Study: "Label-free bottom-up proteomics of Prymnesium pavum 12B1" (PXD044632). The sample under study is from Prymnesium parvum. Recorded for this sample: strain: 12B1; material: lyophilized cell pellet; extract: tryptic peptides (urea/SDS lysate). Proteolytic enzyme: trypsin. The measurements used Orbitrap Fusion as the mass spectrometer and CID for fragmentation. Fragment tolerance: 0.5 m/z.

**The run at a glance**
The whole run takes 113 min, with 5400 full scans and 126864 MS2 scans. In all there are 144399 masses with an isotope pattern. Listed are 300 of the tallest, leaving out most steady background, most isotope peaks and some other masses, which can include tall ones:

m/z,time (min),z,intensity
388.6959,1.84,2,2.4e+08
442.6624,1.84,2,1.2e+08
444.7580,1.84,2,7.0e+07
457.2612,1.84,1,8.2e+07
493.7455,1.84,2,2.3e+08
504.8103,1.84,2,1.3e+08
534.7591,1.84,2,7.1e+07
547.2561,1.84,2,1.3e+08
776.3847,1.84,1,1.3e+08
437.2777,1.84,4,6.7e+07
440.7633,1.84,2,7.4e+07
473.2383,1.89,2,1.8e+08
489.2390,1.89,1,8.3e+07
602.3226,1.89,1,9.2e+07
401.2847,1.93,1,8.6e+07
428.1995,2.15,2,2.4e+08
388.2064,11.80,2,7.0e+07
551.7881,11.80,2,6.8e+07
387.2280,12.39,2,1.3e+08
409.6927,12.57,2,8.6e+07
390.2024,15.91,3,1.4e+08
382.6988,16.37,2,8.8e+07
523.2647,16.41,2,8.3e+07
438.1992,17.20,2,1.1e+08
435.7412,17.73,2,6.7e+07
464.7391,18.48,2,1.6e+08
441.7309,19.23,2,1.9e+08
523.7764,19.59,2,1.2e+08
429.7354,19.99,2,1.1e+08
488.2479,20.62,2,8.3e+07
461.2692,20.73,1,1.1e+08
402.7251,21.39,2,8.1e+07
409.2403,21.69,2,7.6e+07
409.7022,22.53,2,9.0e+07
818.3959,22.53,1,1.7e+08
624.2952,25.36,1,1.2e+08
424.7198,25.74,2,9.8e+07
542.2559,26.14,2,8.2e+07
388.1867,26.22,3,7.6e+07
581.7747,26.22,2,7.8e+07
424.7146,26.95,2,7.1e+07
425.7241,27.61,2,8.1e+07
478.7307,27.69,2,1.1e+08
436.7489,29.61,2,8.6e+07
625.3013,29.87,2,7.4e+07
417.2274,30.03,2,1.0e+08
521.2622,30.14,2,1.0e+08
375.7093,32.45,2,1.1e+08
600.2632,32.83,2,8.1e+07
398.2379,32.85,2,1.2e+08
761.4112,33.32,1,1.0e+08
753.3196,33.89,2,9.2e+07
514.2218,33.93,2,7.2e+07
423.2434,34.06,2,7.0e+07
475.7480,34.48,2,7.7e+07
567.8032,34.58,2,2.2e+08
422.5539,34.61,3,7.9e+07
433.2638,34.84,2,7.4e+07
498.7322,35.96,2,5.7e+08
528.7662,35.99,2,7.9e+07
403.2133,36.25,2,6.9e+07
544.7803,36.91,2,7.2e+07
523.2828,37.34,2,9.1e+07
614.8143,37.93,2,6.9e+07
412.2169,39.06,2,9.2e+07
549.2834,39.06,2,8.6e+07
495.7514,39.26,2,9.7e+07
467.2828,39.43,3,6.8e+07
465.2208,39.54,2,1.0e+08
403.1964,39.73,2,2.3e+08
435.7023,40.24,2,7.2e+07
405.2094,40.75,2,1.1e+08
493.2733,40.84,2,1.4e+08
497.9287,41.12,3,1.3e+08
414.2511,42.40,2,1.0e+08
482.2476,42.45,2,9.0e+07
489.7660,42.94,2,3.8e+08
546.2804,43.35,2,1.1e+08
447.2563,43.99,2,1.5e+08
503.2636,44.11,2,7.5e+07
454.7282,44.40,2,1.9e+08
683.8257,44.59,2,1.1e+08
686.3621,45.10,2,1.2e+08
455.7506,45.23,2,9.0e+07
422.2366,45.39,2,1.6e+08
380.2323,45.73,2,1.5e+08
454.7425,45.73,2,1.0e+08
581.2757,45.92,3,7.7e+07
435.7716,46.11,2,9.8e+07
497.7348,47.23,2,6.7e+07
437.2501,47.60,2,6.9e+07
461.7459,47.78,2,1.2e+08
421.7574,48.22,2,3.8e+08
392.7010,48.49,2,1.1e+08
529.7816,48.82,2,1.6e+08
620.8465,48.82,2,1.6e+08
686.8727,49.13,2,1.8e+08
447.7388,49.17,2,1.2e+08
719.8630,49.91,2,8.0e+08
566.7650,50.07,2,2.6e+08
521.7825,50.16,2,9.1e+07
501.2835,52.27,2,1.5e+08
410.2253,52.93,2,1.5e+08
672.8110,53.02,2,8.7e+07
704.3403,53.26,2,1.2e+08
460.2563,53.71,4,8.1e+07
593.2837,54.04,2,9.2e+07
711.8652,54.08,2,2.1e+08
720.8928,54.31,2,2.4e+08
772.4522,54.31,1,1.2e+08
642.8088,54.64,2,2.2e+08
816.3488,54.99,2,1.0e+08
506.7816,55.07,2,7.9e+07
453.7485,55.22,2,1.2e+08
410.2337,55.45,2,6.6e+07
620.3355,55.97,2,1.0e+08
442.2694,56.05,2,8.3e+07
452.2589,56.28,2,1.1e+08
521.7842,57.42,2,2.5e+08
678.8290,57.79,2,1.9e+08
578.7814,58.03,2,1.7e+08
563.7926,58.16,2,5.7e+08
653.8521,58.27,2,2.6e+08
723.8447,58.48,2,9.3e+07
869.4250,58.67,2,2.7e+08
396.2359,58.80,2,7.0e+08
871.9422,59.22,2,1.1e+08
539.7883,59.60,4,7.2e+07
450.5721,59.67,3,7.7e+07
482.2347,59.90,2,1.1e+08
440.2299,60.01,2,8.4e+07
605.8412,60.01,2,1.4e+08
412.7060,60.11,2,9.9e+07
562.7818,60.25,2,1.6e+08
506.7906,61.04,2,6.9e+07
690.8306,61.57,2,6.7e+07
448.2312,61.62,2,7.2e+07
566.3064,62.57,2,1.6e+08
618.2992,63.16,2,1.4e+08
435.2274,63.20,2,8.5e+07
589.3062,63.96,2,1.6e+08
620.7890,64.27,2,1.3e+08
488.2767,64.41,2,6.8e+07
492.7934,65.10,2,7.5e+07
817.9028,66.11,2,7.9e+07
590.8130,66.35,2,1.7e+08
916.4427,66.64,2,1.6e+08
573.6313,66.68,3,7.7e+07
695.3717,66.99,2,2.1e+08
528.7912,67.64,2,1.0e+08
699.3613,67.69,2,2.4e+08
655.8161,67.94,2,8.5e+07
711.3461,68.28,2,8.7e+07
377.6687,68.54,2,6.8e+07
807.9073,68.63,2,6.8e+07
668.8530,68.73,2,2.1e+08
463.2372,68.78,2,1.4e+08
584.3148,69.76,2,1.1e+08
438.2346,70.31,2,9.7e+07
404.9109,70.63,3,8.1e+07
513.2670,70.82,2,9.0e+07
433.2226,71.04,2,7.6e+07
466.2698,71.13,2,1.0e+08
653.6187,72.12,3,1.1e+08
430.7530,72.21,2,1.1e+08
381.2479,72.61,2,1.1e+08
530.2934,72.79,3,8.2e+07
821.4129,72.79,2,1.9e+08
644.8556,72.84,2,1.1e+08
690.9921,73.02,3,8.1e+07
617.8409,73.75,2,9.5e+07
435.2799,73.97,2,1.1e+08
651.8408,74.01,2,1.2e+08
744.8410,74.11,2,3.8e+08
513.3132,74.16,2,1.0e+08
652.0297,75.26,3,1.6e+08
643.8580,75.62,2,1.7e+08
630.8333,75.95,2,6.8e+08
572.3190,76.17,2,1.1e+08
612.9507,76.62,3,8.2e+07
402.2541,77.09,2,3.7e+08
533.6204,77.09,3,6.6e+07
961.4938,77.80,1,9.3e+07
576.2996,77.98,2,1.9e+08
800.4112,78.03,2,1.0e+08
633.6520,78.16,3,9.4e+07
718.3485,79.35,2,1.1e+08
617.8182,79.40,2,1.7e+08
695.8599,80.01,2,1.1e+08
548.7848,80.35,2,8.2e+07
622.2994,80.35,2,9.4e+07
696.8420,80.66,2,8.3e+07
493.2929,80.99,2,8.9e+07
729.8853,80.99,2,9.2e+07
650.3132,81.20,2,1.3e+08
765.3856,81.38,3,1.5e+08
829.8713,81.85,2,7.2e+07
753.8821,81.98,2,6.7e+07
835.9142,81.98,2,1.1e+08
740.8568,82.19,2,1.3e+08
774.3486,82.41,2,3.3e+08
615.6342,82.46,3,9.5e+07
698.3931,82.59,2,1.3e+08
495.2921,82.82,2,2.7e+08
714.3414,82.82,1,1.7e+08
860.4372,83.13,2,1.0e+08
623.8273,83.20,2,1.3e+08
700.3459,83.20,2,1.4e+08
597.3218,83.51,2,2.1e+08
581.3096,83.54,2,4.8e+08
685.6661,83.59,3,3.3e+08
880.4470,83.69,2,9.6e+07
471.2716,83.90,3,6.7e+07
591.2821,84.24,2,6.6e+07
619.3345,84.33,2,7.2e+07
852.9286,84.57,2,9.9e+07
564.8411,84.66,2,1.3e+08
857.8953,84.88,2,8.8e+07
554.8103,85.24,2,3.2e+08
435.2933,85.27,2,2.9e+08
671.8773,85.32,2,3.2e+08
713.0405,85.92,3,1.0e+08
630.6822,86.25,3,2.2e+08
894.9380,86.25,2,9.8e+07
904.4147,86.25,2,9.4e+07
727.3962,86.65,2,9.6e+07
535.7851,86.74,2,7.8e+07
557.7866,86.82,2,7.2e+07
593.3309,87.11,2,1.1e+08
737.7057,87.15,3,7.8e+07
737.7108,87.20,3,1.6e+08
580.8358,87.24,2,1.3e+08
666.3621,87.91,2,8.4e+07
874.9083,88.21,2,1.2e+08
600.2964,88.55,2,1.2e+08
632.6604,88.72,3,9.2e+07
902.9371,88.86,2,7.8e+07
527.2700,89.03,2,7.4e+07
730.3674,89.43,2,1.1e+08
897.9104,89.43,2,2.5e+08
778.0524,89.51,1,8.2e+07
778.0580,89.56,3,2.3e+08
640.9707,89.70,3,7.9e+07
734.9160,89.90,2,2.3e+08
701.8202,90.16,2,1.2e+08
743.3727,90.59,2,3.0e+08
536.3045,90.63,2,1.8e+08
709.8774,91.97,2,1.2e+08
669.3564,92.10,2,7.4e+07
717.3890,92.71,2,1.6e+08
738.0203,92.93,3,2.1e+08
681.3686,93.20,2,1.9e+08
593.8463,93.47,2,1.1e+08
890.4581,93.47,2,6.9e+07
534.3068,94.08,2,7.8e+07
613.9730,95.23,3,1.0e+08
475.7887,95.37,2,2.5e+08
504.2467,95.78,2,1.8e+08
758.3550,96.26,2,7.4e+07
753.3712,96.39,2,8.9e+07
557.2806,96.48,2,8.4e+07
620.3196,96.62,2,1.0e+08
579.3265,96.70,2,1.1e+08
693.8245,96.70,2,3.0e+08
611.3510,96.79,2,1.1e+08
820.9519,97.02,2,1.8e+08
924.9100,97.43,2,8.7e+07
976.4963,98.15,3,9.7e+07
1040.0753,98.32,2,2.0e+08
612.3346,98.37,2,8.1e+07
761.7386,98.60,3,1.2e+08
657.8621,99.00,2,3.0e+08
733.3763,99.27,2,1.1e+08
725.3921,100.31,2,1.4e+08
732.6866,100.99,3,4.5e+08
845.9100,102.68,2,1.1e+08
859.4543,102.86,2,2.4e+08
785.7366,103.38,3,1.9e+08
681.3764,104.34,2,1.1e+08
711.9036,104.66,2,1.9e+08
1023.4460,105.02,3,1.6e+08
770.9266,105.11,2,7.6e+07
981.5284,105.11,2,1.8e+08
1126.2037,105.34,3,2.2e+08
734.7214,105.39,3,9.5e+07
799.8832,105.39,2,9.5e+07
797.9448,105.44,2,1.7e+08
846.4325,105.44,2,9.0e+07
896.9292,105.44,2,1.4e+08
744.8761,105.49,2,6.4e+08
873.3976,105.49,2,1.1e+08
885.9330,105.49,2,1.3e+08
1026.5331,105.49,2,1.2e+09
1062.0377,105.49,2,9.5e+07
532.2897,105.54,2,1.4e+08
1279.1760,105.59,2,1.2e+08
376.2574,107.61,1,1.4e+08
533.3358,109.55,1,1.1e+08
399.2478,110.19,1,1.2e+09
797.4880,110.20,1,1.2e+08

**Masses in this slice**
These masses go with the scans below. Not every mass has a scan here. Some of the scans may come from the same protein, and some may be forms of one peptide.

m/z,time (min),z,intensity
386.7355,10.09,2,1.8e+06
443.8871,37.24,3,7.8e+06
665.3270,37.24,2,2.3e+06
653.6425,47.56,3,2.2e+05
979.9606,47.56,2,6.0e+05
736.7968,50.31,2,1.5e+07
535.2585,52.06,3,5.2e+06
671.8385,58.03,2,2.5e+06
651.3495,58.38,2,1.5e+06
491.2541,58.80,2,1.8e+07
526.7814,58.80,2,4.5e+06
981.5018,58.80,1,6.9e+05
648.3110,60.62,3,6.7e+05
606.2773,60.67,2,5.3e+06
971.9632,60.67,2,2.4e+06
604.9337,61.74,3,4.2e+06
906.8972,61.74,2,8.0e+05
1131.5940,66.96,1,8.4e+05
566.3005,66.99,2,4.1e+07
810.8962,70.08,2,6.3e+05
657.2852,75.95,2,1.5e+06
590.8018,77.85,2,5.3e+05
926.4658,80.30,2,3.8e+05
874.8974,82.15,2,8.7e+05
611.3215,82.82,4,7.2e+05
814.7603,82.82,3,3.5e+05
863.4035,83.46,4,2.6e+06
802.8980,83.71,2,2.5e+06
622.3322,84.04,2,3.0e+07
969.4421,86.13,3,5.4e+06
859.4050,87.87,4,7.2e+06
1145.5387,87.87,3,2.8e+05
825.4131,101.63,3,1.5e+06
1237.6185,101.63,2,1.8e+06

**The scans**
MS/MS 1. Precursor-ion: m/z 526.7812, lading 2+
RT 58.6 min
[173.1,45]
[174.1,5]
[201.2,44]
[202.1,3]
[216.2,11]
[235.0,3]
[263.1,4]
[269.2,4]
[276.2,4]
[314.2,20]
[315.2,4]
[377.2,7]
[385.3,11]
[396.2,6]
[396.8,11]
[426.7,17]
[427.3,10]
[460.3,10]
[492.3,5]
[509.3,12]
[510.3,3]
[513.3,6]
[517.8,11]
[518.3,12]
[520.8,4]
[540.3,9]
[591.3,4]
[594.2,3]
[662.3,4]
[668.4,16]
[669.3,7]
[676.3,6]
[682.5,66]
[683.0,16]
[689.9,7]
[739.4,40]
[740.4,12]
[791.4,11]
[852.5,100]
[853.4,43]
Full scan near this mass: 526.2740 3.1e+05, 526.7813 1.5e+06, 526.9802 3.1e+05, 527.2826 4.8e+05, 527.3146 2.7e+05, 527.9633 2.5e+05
Interpreted peaks:
276.2,y2
377.2,y3
540.3,y4
668.4,y5
739.4,y6
852.5,y7
426.7,y7^2+
201.2,b2
314.2,b3
385.3,b4
513.3,b5
676.3,b6
173.1,a2
517.8,precursor-18^2+
669.3,y5 13C
740.4,y6 13C
853.4,y7 13C
Best hit: SILAQYTEK (prob. 99%)
Protein: 2-oxoglutarate dehydrogenase, mitochondrial (AB1Y20_005154, A0AB34J521)

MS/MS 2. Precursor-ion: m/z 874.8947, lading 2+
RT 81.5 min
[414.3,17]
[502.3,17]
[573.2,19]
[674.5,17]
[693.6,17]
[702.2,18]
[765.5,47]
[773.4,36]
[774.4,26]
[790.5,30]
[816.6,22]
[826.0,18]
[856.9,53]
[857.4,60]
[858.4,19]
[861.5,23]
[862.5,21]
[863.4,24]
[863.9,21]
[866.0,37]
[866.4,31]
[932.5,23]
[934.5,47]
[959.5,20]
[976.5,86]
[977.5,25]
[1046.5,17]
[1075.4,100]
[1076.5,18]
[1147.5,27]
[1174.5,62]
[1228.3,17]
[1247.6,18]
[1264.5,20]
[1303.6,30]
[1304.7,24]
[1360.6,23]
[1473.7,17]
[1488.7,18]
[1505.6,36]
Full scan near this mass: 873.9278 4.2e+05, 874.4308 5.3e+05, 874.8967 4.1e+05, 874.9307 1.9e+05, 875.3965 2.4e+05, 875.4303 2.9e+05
Interpreted peaks:
502.3,y4
790.5,y6
976.5,y7
1075.4,y8
1174.5,y9
1303.6,y10
1488.7,y12
674.5,b6
773.4,b7
959.5,b8
1247.6,b10
1505.6,b12
866.0,precursor-18^2+
977.5,y7 13C
1076.5,y8 13C
1304.7,y10 13C
Best hit: YPNAEVVWC(cam)QEEPK (prob. 99%)
Protein: 2-oxoglutarate dehydrogenase, mitochondrial (AB1Y20_005154, A0AB34J521)

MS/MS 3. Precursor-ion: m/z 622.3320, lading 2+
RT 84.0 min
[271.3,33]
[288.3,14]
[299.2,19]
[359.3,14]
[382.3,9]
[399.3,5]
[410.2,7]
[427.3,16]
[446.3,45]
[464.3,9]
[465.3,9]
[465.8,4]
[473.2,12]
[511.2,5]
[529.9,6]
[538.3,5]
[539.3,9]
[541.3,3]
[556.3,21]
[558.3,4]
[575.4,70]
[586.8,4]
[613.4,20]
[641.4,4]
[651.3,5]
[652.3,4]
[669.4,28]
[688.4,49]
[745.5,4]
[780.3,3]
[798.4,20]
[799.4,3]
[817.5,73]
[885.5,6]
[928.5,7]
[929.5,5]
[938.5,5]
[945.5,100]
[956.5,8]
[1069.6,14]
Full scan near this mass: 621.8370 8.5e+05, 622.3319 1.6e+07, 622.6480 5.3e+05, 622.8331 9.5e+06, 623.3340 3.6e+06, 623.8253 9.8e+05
Interpreted peaks:
288.3,y2
359.3,y3
446.3,y4
575.4,y5
688.4,y6
817.5,y7
945.5,y8
473.2,y8^2+
529.9,y9^2+
586.8,y11^2+
299.2,b4
427.3,b5
556.3,b6
669.4,b7
798.4,b8
885.5,b9
956.5,b10
1069.6,b11
464.3,y8-18^2+
410.2,b5-17
538.3,b6-18
539.3,b6-17
651.3,b7-18
780.3,b8-18
938.5,b10-18
399.3,a5
641.4,a7
271.3,a4 or y2-17
613.4,precursor-18^2+
Best hit: AGGIQEIESAIR (prob. 99%)
Protein: Glutamine synthetase (AB1Y20_018970, A0AB34JR10)

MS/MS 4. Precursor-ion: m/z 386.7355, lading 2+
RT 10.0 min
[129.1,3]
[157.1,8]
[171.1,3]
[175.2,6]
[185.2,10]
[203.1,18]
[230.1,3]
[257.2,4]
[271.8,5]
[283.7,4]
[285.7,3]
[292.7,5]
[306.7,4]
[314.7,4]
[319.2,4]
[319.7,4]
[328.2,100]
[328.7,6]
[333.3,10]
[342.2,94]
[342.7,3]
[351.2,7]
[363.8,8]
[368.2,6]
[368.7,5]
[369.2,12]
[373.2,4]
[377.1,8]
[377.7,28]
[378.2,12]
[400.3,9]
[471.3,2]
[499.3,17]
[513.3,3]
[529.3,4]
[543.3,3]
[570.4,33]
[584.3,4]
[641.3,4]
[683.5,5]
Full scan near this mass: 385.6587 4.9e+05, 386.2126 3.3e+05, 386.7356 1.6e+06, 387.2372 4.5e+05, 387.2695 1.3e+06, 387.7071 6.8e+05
Interpreted peaks:
203.1,y2
373.2,y4
400.3,b3
499.3,b4
570.4,b5
683.5,b6
342.2,b6^2+
185.2,y2-18
333.3,b6-18^2+
129.1,a1
377.7,precursor-18^2+
Best hit: RKDVALA (prob. 98%)
Protein: Glutamine synthetase (AB1Y20_018970, A0AB34JR10)

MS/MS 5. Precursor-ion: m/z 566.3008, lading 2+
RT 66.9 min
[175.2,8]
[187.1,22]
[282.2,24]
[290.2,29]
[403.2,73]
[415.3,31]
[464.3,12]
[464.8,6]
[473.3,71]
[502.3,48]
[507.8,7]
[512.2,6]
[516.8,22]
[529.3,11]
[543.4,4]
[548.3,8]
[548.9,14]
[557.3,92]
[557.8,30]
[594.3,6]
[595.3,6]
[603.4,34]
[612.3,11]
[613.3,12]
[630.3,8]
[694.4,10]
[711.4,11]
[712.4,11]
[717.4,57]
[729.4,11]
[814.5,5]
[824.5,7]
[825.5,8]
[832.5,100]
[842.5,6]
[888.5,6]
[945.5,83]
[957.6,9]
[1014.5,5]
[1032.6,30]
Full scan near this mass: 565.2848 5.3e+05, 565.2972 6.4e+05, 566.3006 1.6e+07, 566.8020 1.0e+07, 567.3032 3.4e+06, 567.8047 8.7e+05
Interpreted peaks:
175.2,y1
290.2,y2
403.2,y3
502.3,y4
603.4,y5
717.4,y6
832.5,y7
945.5,y8
473.3,y8^2+
1032.6,y9
516.8,y9^2+
187.1,b2
415.3,b4
529.3,b5
630.3,b6
729.4,b7
842.5,b8
957.6,b9
464.3,y8-18^2+
1014.5,y9-18
507.8,y9-18^2+
282.2,b3-18
512.2,b5-17
612.3,b6-18
613.3,b6-17
711.4,b7-18
824.5,b8-18
825.5,b8-17
557.3,precursor-18^2+
Best hit: VSLDNTVLDR (prob. 99%)
Protein: Glutamine synthetase (AB1Y20_018970, A0AB34JR10)

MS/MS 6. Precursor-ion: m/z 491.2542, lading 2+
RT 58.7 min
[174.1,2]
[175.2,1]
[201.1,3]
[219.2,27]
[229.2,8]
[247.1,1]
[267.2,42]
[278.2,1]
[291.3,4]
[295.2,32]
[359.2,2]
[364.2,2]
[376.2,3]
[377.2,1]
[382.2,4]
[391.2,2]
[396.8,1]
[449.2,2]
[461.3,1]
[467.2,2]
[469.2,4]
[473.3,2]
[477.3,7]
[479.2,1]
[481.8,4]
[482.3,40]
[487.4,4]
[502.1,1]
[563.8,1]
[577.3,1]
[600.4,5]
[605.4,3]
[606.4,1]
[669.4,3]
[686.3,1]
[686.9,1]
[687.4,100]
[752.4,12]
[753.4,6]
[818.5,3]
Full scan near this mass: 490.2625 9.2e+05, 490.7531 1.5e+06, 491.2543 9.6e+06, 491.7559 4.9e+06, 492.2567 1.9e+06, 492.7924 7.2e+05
Interpreted peaks:
291.3,y3
487.4,y5
600.4,y6
687.4,y7
818.5,y8
295.2,b2
382.2,b3
669.4,y7-18
364.2,b3-18
477.3,b4-18
267.2,a2
482.3,precursor-18^2+
Best hit: YMSLPVSGK (prob. 99%)
Protein: Glutamine synthetase (AB1Y20_018970, A0AB34JR10)

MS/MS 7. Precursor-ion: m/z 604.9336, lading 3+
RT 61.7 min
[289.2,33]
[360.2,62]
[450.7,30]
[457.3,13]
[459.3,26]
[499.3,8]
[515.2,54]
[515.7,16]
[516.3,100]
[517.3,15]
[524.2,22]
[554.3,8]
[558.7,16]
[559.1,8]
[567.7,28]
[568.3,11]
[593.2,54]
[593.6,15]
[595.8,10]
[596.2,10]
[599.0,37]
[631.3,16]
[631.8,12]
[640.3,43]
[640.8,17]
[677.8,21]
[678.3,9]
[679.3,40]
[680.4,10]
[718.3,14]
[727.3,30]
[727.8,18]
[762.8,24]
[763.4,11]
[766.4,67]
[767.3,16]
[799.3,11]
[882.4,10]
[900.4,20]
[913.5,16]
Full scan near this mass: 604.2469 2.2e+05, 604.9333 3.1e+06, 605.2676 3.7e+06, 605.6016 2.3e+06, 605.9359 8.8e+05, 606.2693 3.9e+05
Interpreted peaks:
289.2,y2
360.2,y3
459.3,y4
516.3,y5
679.3,y6
766.4,y7
913.5,y8
457.3,y8^2+
554.3,b5
799.3,b7
900.4,b8
450.7,b8^2+
524.2,b9^2+
567.7,b10^2+
677.8,b12^2+
727.3,b13^2+
762.8,b14^2+
882.4,b8-18
515.2,b9-18^2+
558.7,b10-18^2+
640.3,b11-18^2+
718.3,b13-18^2+
599.0,precursor-18^3+
517.3,y5 13C
680.4,y6 13C
767.3,y7 13C
Best hit: HETADMNTFSYGVANR (prob. 99%)
Protein: Glutamine synthetase (AB1Y20_018970, A0AB34JR10)

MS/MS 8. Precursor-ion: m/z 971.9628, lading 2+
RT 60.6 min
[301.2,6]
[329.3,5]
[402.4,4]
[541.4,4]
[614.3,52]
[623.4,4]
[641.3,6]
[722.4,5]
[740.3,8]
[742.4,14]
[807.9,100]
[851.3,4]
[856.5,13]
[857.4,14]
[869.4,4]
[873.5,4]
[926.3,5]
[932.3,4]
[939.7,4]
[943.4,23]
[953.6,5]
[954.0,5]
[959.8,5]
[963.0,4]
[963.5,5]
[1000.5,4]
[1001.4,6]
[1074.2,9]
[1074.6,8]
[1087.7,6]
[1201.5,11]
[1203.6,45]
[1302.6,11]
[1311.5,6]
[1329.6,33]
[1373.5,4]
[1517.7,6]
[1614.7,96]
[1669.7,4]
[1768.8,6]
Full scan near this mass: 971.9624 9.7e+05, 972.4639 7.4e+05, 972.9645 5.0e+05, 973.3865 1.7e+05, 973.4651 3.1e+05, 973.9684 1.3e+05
Interpreted peaks:
402.4,y3
614.3,y5
742.4,y6
856.5,y7
943.4,y8
1074.6,y9
1203.6,y10
1302.6,y11
1373.5,y12
1517.7,y14
1614.7,y15
807.9,y15^2+
857.4,y16^2+
329.3,b4
641.3,b8
740.3,b9
869.4,b10
1000.5,b11
1087.7,b12
1201.5,b13
1329.6,b14
1669.7,b17
1768.8,b18
623.4,b8-18
722.4,b9-18
851.3,b10-18
1311.5,b14-18
301.2,a4
963.0,precursor-18^2+
Best hit: ASAVPSGAVEMSNQPDQVR (prob. 99%)
Protein: 2-oxoglutarate dehydrogenase, mitochondrial (AB1Y20_005154, A0AB34J521)

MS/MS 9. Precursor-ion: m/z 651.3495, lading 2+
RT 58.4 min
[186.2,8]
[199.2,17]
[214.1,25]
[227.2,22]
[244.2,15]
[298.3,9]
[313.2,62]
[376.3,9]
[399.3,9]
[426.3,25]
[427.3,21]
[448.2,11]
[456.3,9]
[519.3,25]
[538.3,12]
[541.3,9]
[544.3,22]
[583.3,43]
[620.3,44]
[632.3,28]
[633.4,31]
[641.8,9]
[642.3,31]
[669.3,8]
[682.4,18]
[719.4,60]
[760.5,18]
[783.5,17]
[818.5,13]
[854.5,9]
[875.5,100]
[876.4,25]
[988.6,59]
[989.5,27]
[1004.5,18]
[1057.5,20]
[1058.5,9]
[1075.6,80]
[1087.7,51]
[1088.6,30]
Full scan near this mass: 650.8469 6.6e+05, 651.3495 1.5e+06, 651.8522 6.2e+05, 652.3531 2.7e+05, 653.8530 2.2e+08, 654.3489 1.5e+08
Interpreted peaks:
448.2,y4
519.3,y5
620.3,y6
719.4,y7
818.5,y8
875.5,y9
1004.5,y10
1075.6,y11
538.3,y11^2+
227.2,b2
298.3,b3
427.3,b4
583.3,b6
682.4,b7
783.5,b8
854.5,b9
1057.5,y11-18
199.2,a2
399.3,a4
456.3,a5
642.3,precursor-18^2+
876.4,y9 13C
Best hit: LIAEGVVTADDAK (prob. 99%)
Protein: 2-oxoglutarate dehydrogenase, mitochondrial (AB1Y20_005154, A0AB34J521)

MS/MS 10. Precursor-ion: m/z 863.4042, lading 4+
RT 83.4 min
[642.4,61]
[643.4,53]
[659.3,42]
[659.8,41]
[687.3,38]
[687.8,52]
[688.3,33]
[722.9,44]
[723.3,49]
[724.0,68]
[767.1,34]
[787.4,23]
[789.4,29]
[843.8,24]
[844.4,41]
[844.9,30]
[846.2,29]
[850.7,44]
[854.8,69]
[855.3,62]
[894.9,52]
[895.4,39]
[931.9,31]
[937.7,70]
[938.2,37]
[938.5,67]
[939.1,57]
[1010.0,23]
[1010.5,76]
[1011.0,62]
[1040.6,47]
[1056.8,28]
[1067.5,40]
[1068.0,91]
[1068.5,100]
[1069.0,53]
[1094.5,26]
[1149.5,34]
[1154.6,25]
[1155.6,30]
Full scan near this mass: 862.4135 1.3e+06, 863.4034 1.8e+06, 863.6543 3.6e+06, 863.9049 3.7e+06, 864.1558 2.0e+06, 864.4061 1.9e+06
Interpreted peaks:
787.4,y14^2+
844.4,y15^2+
938.2,y17^2+
1010.5,y19^2+
1068.0,y20^2+
1149.5,y21^2+
1040.6,b9
1154.6,b10
642.4,b6 or y5-18
Best hit: ATLDKLPDWNYDGSSTNQAPGEDSEVIM(ox)KPR (prob. 90%)
Protein: Glutamine synthetase (AB1Y20_018970, A0AB34JR10)

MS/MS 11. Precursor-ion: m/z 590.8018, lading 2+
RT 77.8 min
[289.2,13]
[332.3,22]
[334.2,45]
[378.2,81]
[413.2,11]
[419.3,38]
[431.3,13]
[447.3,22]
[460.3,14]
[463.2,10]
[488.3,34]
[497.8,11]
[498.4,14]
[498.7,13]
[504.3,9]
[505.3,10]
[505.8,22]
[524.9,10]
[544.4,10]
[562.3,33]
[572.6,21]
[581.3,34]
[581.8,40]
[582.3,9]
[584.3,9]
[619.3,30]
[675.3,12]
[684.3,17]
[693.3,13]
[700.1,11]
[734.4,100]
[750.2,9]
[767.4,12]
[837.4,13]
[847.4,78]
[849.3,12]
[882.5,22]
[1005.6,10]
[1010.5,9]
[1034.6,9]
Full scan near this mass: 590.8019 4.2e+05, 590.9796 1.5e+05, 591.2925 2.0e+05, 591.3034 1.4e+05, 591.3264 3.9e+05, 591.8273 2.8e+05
Interpreted peaks:
332.3,y3
431.3,y4
488.3,y5
619.3,y6
734.4,y7
847.4,y8
1010.5,y9
505.8,y9^2+
334.2,b3
447.3,b4
562.3,b5
693.3,b6
750.2,b7
849.3,b8
1034.6,b10
413.2,y4-18
544.4,b5-18
675.3,b6-18
419.3,a4
581.8,precursor-18^2+
Best hit: LGYLDMGVNAK (prob. 99%)
Protein: Uncharacterized protein (AB1Y20_023269, A0AB34JE17)

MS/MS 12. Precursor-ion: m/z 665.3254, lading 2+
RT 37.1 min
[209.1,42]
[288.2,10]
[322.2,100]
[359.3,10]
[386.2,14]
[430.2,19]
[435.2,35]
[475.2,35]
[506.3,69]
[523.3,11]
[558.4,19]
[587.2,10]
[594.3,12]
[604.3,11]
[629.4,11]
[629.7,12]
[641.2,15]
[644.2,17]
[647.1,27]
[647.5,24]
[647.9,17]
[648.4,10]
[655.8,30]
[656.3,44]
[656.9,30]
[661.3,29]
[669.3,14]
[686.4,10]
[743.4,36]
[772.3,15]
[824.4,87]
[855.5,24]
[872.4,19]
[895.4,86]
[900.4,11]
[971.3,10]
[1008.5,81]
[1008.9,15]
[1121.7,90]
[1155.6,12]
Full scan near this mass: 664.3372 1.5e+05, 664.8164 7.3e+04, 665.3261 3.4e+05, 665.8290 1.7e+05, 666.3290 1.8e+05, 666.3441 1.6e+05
Interpreted peaks:
475.2,y4
604.3,y5
661.3,y6
824.4,y7
895.4,y8
1008.5,y9
1121.7,y10
629.7,y11^2+
209.1,b2
322.2,b3
435.2,b4
506.3,b5
669.3,b6
855.5,b8
1155.6,b11
587.2,y5-17
644.2,y6-17
656.3,precursor-18^2+
Best hit: AHILAYGEGNER (prob. 99%)
Protein: Glutamine synthetase (AB1Y20_018970, A0AB34JR10)

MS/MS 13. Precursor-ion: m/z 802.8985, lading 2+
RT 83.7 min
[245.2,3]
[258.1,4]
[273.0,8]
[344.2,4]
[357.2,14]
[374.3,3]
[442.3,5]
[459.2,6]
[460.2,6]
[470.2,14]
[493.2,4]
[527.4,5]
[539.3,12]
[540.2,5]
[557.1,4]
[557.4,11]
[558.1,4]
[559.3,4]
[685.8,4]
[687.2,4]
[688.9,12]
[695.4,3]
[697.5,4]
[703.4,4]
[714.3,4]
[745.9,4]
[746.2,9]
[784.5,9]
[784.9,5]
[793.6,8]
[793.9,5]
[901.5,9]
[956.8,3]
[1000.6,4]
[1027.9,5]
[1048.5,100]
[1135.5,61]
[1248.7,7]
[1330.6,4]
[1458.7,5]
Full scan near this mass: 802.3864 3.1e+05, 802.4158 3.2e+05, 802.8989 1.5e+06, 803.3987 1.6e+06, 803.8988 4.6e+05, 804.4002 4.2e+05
Interpreted peaks:
374.3,y3
1048.5,y9
1135.5,y10
1248.7,y11
688.9,y12^2+
357.2,b3
470.2,b4
557.4,b5
1330.6,b12
1458.7,b13
258.1,y2-17
539.3,b5-18
784.5,b7-17
442.3,a4
793.9,precursor-18^2+
Best hit: VEQISPFPSDMVQK (prob. 99%)
Protein: 2-oxoglutarate dehydrogenase, mitochondrial (AB1Y20_005154, A0AB34J521)

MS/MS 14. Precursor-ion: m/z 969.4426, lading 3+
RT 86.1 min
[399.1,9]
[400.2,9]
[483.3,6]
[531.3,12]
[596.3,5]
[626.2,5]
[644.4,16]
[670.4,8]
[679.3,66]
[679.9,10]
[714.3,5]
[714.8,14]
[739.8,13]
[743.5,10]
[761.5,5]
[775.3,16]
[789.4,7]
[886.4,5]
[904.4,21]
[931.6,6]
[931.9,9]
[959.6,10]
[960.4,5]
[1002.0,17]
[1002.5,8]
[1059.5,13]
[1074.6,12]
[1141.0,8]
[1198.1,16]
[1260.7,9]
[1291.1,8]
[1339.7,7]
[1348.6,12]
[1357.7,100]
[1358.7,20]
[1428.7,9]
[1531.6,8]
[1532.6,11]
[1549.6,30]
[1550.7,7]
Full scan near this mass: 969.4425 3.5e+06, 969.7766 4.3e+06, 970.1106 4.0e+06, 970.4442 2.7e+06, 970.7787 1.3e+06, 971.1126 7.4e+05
Interpreted peaks:
531.3,y4
644.4,y5
743.5,y6
959.6,y8
1074.6,y9
1260.7,y11
1357.7,y12
679.3,y12^2+
1428.7,y13
714.8,y13^2+
1002.0,y19^2+
1059.5,y20^2+
1141.0,y21^2+
1198.1,y22^2+
1291.1,y23^2+
1348.6,y24^2+
931.9,y25^3+
626.2,b5
789.4,b6
904.4,b7
739.8,b13^2+
1549.6,b14
775.3,b14^2+
1531.6,b14-18
960.4,y8 13C
1358.7,y12 13C
1550.7,b14 13C
Best hit: LPDWNYDGSSTNQAPGEDSEVIMKPR (prob. 99%)
Protein: Glutamine synthetase (AB1Y20_018970, A0AB34JR10)

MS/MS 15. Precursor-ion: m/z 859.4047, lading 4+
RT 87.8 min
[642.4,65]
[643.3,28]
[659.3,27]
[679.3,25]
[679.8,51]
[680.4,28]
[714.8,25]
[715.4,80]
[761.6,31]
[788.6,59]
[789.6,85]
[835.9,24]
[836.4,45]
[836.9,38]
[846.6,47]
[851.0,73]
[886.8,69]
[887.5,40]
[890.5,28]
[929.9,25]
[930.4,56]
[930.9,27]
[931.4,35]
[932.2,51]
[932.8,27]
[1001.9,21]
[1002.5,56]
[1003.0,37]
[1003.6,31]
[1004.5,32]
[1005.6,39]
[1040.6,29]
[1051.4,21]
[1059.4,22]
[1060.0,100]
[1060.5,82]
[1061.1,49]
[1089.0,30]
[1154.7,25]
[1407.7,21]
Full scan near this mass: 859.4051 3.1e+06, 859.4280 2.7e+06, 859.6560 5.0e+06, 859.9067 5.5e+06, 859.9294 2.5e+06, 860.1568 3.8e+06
Against scan 10, this peptide measures about 16.00 Da lighter. Recurring here: scan 10's b9 and b10. Shifted by that mass, divided by the ion's charge: scan 10's y15^2+ to 835.9, y17^2+ to 930.4, y19^2+ to 1002.5.
Interpreted peaks:
679.3,y12^2+
714.8,y13^2+
835.9,y15^2+
886.8,y16^2+
930.4,y17^2+
1002.5,y19^2+
1059.4,y20^2+
642.4,b6
1040.6,b9
1154.7,b10
659.3,b11^2+
930.9,b17-18^2+
643.3,b6 13C
Best hit: ATLDKLPDWNYDGSSTNQAPGEDSEVIMKPR (prob. 90%)
Protein: Glutamine synthetase (AB1Y20_018970, A0AB34JR10)

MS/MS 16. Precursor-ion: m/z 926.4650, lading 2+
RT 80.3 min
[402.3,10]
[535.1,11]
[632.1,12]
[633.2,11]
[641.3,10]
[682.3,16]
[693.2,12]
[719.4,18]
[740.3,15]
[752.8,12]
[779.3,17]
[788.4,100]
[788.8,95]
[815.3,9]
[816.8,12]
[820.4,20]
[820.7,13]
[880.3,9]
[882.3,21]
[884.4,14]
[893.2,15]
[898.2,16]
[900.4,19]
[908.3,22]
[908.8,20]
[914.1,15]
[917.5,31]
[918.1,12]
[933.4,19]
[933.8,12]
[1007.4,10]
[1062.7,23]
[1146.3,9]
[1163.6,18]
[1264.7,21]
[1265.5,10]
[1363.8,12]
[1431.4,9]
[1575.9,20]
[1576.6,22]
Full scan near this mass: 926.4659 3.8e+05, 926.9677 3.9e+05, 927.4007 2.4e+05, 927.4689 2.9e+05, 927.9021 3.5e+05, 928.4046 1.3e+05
Interpreted peaks:
402.3,y3
719.4,y6
820.4,y7
933.4,y8
1062.7,y9
1163.6,y10
1264.7,y11
1363.8,y12
1575.9,y14
788.4,y14^2+
917.5,precursor-18^2+
1265.5,y11 13C
Best hit: YLPDVTTELTSDDKVR (prob. 99%)
Protein: 2-oxoglutarate dehydrogenase, mitochondrial (AB1Y20_005154, A0AB34J521)

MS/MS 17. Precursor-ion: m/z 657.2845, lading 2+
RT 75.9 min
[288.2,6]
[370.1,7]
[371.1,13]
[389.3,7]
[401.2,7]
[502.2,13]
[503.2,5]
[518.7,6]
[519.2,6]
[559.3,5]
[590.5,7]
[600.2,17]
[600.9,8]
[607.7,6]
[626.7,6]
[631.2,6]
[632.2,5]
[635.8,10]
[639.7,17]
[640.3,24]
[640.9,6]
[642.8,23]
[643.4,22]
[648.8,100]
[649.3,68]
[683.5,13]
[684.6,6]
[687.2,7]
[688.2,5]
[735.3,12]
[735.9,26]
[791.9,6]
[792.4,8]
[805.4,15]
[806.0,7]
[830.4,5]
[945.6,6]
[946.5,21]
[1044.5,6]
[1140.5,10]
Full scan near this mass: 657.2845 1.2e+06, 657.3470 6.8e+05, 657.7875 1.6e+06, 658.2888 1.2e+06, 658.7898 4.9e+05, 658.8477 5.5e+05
Interpreted peaks: -
Best hit: unassigned

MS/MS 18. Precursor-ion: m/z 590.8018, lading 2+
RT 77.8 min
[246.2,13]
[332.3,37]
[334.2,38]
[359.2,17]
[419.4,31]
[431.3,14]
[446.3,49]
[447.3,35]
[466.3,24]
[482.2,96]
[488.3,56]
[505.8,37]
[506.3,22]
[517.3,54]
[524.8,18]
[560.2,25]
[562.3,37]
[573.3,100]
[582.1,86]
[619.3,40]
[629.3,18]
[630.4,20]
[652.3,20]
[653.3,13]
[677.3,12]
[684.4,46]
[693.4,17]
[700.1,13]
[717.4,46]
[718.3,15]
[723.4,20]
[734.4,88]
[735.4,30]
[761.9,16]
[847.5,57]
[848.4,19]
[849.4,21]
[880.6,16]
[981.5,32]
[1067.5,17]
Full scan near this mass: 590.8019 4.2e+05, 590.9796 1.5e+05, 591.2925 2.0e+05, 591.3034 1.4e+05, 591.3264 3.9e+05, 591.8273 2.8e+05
Same precursor as scan 11 and at about the same time. Shared peaks include that scan's b8, y3, y4, y5, y6, y7, y8 and y9^2+.
Interpreted peaks:
332.3,y3
431.3,y4
488.3,y5
619.3,y6
734.4,y7
847.5,y8
505.8,y9^2+
1067.5,y10
334.2,b3
562.3,b5
693.4,b6
849.4,b8
582.1,precursor-18^2+
735.4,y7 13C
848.4,y8 13C
Best hit: LGYLDMGVNAK (prob. 99%)
Protein: Uncharacterized protein (AB1Y20_023269, A0AB34JE17)

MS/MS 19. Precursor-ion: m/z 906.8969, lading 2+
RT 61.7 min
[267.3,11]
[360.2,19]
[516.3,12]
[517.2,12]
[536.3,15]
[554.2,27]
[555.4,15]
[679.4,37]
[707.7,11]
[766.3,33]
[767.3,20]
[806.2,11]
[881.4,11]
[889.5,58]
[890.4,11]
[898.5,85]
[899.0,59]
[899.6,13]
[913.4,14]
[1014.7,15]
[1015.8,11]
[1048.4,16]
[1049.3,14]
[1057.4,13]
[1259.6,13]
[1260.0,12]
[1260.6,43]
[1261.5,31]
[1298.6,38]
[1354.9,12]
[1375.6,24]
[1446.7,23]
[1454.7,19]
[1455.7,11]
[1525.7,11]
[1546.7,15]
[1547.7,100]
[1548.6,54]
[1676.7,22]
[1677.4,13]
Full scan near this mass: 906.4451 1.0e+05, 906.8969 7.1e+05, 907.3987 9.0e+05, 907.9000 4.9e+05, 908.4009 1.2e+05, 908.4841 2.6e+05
The same neutral mass as scan 7, in a different charge state and at about the same time. The peaks in common include scan 7's b5, y3, y5, y6, y7 and y8.
Interpreted peaks:
360.2,y3
516.3,y5
679.4,y6
766.3,y7
913.4,y8
1259.6,y11
1546.7,y14
267.3,b2
554.2,b5
536.3,b5-18
767.3,y7 13C
Best hit: HETADMNTFSYGVANR (prob. 99%)
Protein: Glutamine synthetase (AB1Y20_018970, A0AB34JR10)

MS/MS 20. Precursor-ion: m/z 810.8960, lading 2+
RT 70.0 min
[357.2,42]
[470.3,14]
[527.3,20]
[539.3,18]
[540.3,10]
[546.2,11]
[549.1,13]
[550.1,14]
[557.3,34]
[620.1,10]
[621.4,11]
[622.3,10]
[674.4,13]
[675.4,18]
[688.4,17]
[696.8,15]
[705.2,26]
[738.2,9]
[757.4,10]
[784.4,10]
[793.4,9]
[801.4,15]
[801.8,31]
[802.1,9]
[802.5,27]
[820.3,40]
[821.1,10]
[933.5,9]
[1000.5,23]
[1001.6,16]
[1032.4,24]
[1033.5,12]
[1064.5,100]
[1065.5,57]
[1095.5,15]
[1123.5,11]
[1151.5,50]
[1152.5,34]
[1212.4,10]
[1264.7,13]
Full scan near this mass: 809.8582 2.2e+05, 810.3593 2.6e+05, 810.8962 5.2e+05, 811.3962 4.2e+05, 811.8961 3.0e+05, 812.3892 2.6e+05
Compared with scan 13, the neutral mass is about 15.99 Da heavier. The peaks in common include scan 13's b3, b4 and b5. Shifted by that mass, divided by the ion's charge: that scan's y9 to 1064.5, y10 to 1151.5, y11 to 1264.7, y12^2+ to 696.8.
Interpreted peaks:
820.3,y7
1064.5,y9
1151.5,y10
1264.7,y11
696.8,y12^2+
357.2,b3
470.3,b4
557.3,b5
801.4,b7
705.2,y6-18
539.3,b5-18
784.4,b7-17
801.8,precursor-18^2+
1065.5,y9 13C
1152.5,y10 13C
Best hit: VEQISPFPSDM(ox)VQK (prob. 90%)
Protein: 2-oxoglutarate dehydrogenase, mitochondrial (AB1Y20_005154, A0AB34J521)

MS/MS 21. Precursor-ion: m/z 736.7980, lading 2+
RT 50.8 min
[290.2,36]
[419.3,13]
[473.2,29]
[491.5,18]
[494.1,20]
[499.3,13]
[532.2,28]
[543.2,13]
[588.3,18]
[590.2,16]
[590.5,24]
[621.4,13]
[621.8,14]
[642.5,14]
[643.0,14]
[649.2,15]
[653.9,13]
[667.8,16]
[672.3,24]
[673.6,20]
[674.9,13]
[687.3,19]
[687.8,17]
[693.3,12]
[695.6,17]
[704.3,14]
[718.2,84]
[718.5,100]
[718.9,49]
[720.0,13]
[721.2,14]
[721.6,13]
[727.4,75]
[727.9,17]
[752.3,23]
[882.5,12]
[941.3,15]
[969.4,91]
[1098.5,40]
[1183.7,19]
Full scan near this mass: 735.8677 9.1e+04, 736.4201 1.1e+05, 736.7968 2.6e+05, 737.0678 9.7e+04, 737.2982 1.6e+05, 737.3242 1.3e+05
Interpreted peaks:
290.2,y2
419.3,y3
532.2,y4
752.3,y6
969.4,y8
1098.5,y9
643.0,y11^2+
721.2,b7
941.3,b9
1183.7,b11
543.2,b6-18
693.3,y12^2+ or a7
727.4,precursor-18^2+
Best hit: STDAEGC(cam)GYLEDR (prob. 99%)
Protein: Glutamine synthetase (AB1Y20_018970, A0AB34JR10)

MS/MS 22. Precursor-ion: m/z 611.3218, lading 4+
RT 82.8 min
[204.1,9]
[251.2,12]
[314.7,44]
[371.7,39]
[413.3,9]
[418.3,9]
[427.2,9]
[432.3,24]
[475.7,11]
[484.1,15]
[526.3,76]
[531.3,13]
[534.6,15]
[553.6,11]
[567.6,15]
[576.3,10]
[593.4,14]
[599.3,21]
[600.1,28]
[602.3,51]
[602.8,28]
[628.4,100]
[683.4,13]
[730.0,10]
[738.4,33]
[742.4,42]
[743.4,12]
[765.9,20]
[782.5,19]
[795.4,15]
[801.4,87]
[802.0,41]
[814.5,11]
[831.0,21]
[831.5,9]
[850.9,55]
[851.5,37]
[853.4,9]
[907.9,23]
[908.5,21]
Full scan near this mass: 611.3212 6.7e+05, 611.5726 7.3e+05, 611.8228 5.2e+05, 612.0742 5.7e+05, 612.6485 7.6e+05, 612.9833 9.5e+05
Interpreted peaks:
204.1,y2
432.3,y4
531.3,y5
628.4,y6
314.7,y6^2+
742.4,y7
371.7,y7^2+
738.4,y14^2+
795.4,y15^2+
831.0,y16^2+
683.4,b6
782.5,b7
853.4,b8
427.2,b8^2+
576.3,b11^2+
765.9,b14^2+
801.4,b15^2+
850.9,b16^2+
907.9,b17^2+
743.4,y7 13C
Best hit: TLHMSLVANPSHLEAVNPVVEGK (prob. 99%)
Protein: 2-oxoglutarate dehydrogenase, mitochondrial (AB1Y20_005154, A0AB34J521)

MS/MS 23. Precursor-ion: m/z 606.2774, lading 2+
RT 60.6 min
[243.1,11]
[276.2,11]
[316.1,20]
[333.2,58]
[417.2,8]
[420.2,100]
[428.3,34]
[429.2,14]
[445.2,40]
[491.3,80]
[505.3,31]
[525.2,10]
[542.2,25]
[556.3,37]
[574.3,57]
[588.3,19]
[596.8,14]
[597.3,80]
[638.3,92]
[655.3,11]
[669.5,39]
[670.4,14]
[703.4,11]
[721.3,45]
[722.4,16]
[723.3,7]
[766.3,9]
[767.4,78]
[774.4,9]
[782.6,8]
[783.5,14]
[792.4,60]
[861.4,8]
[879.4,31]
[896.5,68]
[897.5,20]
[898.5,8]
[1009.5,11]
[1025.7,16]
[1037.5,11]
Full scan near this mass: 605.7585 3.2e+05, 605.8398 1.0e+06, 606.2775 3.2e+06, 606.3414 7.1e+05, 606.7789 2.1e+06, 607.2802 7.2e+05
Interpreted peaks:
276.2,y2
333.2,y3
420.2,y4
491.3,y5
638.3,y6
767.4,y7
896.5,y8
1009.5,y9
505.3,y9^2+
316.1,b3
445.2,b4
574.3,b5
721.3,b6
792.4,b7
879.4,b8
1037.5,b10
703.4,b6-18
774.4,b7-18
861.4,b8-18
417.2,a4
597.3,precursor-18^2+
722.4,b6 13C
897.5,y8 13C
Best hit: SDIEEFASGTR (prob. 99%)
Protein: 2-oxoglutarate dehydrogenase, mitochondrial (AB1Y20_005154, A0AB34J521)

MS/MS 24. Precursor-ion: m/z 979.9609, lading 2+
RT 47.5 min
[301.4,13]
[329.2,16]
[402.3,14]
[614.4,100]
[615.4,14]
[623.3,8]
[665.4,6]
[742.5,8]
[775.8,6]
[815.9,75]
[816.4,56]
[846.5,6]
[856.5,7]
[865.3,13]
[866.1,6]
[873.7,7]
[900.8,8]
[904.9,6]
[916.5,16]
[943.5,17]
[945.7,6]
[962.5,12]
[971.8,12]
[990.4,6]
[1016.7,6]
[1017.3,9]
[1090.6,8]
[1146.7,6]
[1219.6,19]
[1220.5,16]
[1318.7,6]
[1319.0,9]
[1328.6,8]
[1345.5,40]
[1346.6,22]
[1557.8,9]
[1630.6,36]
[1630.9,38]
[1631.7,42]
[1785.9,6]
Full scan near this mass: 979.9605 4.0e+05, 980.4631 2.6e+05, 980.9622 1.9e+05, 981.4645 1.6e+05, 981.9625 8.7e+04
Against scan 8, this peptide measures about 16.00 Da heavier. Shared peaks include scan 8's b4, y3, y5, y6, y7 and y8. Moved by the same mass: scan 8's b11 to 1016.7, b14 to 1345.5, y9 to 1090.6, y10 to 1219.6, y11 to 1318.7.
Interpreted peaks:
402.3,y3
614.4,y5
742.5,y6
856.5,y7
943.5,y8
1090.6,y9
1219.6,y10
1318.7,y11
1630.9,y15
815.9,y15^2+
865.3,y16^2+
900.8,y17^2+
329.2,b4
1016.7,b11
1345.5,b14
1557.8,b16
623.3,b8-18
1328.6,b14-17
971.8,precursor-17^2+
615.4,y5 13C
1220.5,y10 13C
1346.6,b14 13C
Best hit: ASAVPSGAVEM(ox)SNQPDQVR (prob. 99%)
Protein: 2-oxoglutarate dehydrogenase, mitochondrial (AB1Y20_005154, A0AB34J521)

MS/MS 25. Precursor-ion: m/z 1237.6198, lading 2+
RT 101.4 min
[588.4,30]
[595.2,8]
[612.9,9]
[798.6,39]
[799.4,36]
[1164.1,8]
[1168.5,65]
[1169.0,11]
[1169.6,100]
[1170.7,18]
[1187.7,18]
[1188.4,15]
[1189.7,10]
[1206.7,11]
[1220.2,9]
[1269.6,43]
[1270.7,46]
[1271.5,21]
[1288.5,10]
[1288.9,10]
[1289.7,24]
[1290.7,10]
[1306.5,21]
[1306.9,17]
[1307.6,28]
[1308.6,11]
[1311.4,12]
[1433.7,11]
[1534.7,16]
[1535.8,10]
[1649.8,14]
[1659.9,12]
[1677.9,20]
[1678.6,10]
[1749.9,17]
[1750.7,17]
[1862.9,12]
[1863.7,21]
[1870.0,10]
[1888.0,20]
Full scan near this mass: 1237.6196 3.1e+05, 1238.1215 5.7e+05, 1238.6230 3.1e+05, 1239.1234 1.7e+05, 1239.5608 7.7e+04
Interpreted peaks:
588.4,y5
798.6,y7
1168.5,y11
1269.6,y12
1749.9,y16
1862.9,y17
1306.5,b12
595.2,b6-17
1187.7,b11-18
1289.7,b12-17
1659.9,b16-17
1870.0,b18-17
1290.7,b12-17 13C
1750.7,y16 13C
Best hit: GDNILVLTDTYTPSGEPLPTNTR (prob. 90%)
Protein: Glutamine synthetase (AB1Y20_018970, A0AB34JR10)

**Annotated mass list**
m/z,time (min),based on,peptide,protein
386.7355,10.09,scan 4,RKDVALA,Glutamine synthetase (A0AB34JR10)
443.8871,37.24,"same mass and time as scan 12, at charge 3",AHILAYGEGNER,Glutamine synthetase (A0AB34JR10)
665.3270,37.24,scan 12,AHILAYGEGNER,Glutamine synthetase (A0AB34JR10)
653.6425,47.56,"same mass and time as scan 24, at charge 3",ASAVPSGAVEM(ox)SNQPDQVR,"2-oxoglutarate dehydrogenase, mitochondrial (A0AB34J521)"
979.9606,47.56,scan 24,ASAVPSGAVEM(ox)SNQPDQVR,"2-oxoglutarate dehydrogenase, mitochondrial (A0AB34J521)"
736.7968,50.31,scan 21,STDAEGC(cam)GYLEDR,Glutamine synthetase (A0AB34JR10)
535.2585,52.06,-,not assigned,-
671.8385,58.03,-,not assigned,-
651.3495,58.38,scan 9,LIAEGVVTADDAK,"2-oxoglutarate dehydrogenase, mitochondrial (A0AB34J521)"
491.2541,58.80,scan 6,YMSLPVSGK,Glutamine synthetase (A0AB34JR10)
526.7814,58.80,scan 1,SILAQYTEK,"2-oxoglutarate dehydrogenase, mitochondrial (A0AB34J521)"
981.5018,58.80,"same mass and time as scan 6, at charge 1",YMSLPVSGK,Glutamine synthetase (A0AB34JR10)
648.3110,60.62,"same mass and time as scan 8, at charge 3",ASAVPSGAVEMSNQPDQVR,"2-oxoglutarate dehydrogenase, mitochondrial (A0AB34J521)"
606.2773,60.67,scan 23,SDIEEFASGTR,"2-oxoglutarate dehydrogenase, mitochondrial (A0AB34J521)"
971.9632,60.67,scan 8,ASAVPSGAVEMSNQPDQVR,"2-oxoglutarate dehydrogenase, mitochondrial (A0AB34J521)"
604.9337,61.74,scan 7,HETADMNTFSYGVANR,Glutamine synthetase (A0AB34JR10)
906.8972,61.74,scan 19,HETADMNTFSYGVANR,Glutamine synthetase (A0AB34JR10)
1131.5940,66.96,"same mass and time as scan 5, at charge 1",VSLDNTVLDR,Glutamine synthetase (A0AB34JR10)
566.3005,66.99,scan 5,VSLDNTVLDR,Glutamine synthetase (A0AB34JR10)
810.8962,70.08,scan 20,VEQISPFPSDM(ox)VQK,"2-oxoglutarate dehydrogenase, mitochondrial (A0AB34J521)"
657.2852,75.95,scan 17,not assigned,-
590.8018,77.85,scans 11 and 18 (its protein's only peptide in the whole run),LGYLDMGVNAK,Uncharacterized protein (A0AB34JE17) (rests on one peptide)
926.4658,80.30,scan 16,YLPDVTTELTSDDKVR,"2-oxoglutarate dehydrogenase, mitochondrial (A0AB34J521)"
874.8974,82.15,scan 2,YPNAEVVWC(cam)QEEPK,"2-oxoglutarate dehydrogenase, mitochondrial (A0AB34J521)"
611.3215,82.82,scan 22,TLHMSLVANPSHLEAVNPVVEGK,"2-oxoglutarate dehydrogenase, mitochondrial (A0AB34J521)"
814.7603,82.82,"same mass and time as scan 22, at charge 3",TLHMSLVANPSHLEAVNPVVEGK,"2-oxoglutarate dehydrogenase, mitochondrial (A0AB34J521)"
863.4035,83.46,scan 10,ATLDKLPDWNYDGSSTNQAPGEDSEVIM(ox)KPR,Glutamine synthetase (A0AB34JR10)
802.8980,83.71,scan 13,VEQISPFPSDMVQK,"2-oxoglutarate dehydrogenase, mitochondrial (A0AB34J521)"
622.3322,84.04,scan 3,AGGIQEIESAIR,Glutamine synthetase (A0AB34JR10)
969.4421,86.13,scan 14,LPDWNYDGSSTNQAPGEDSEVIMKPR,Glutamine synthetase (A0AB34JR10)
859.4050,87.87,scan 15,ATLDKLPDWNYDGSSTNQAPGEDSEVIMKPR,Glutamine synthetase (A0AB34JR10)
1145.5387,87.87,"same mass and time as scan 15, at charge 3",ATLDKLPDWNYDGSSTNQAPGEDSEVIMKPR,Glutamine synthetase (A0AB34JR10)
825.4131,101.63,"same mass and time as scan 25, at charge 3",GDNILVLTDTYTPSGEPLPTNTR,Glutamine synthetase (A0AB34JR10)
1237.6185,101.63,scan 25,GDNILVLTDTYTPSGEPLPTNTR,Glutamine synthetase (A0AB34JR10)

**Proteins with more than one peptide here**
- Scans 1, 2, 8, 9, 13, 16, 20, 22, 23 and 24: 8 peptides of 2-oxoglutarate dehydrogenase, mitochondrial (AB1Y20_005154, A0AB34J521). These scans cover residues 103-121, 472-494, 642-663, 970-980, 984-999, 1029-1042 and 1047-1060 of its 1116 residues.
- Scans 3, 4, 5, 6, 7, 10, 12, 14, 15, 19, 21 and 25: 10 peptides of Glutamine synthetase (AB1Y20_018970, A0AB34JR10). These scans cover residues 33-51, 77-107, 117-139, 289-300, 308-319, 325-340, 349-361 and 392-398 of its 398 residues.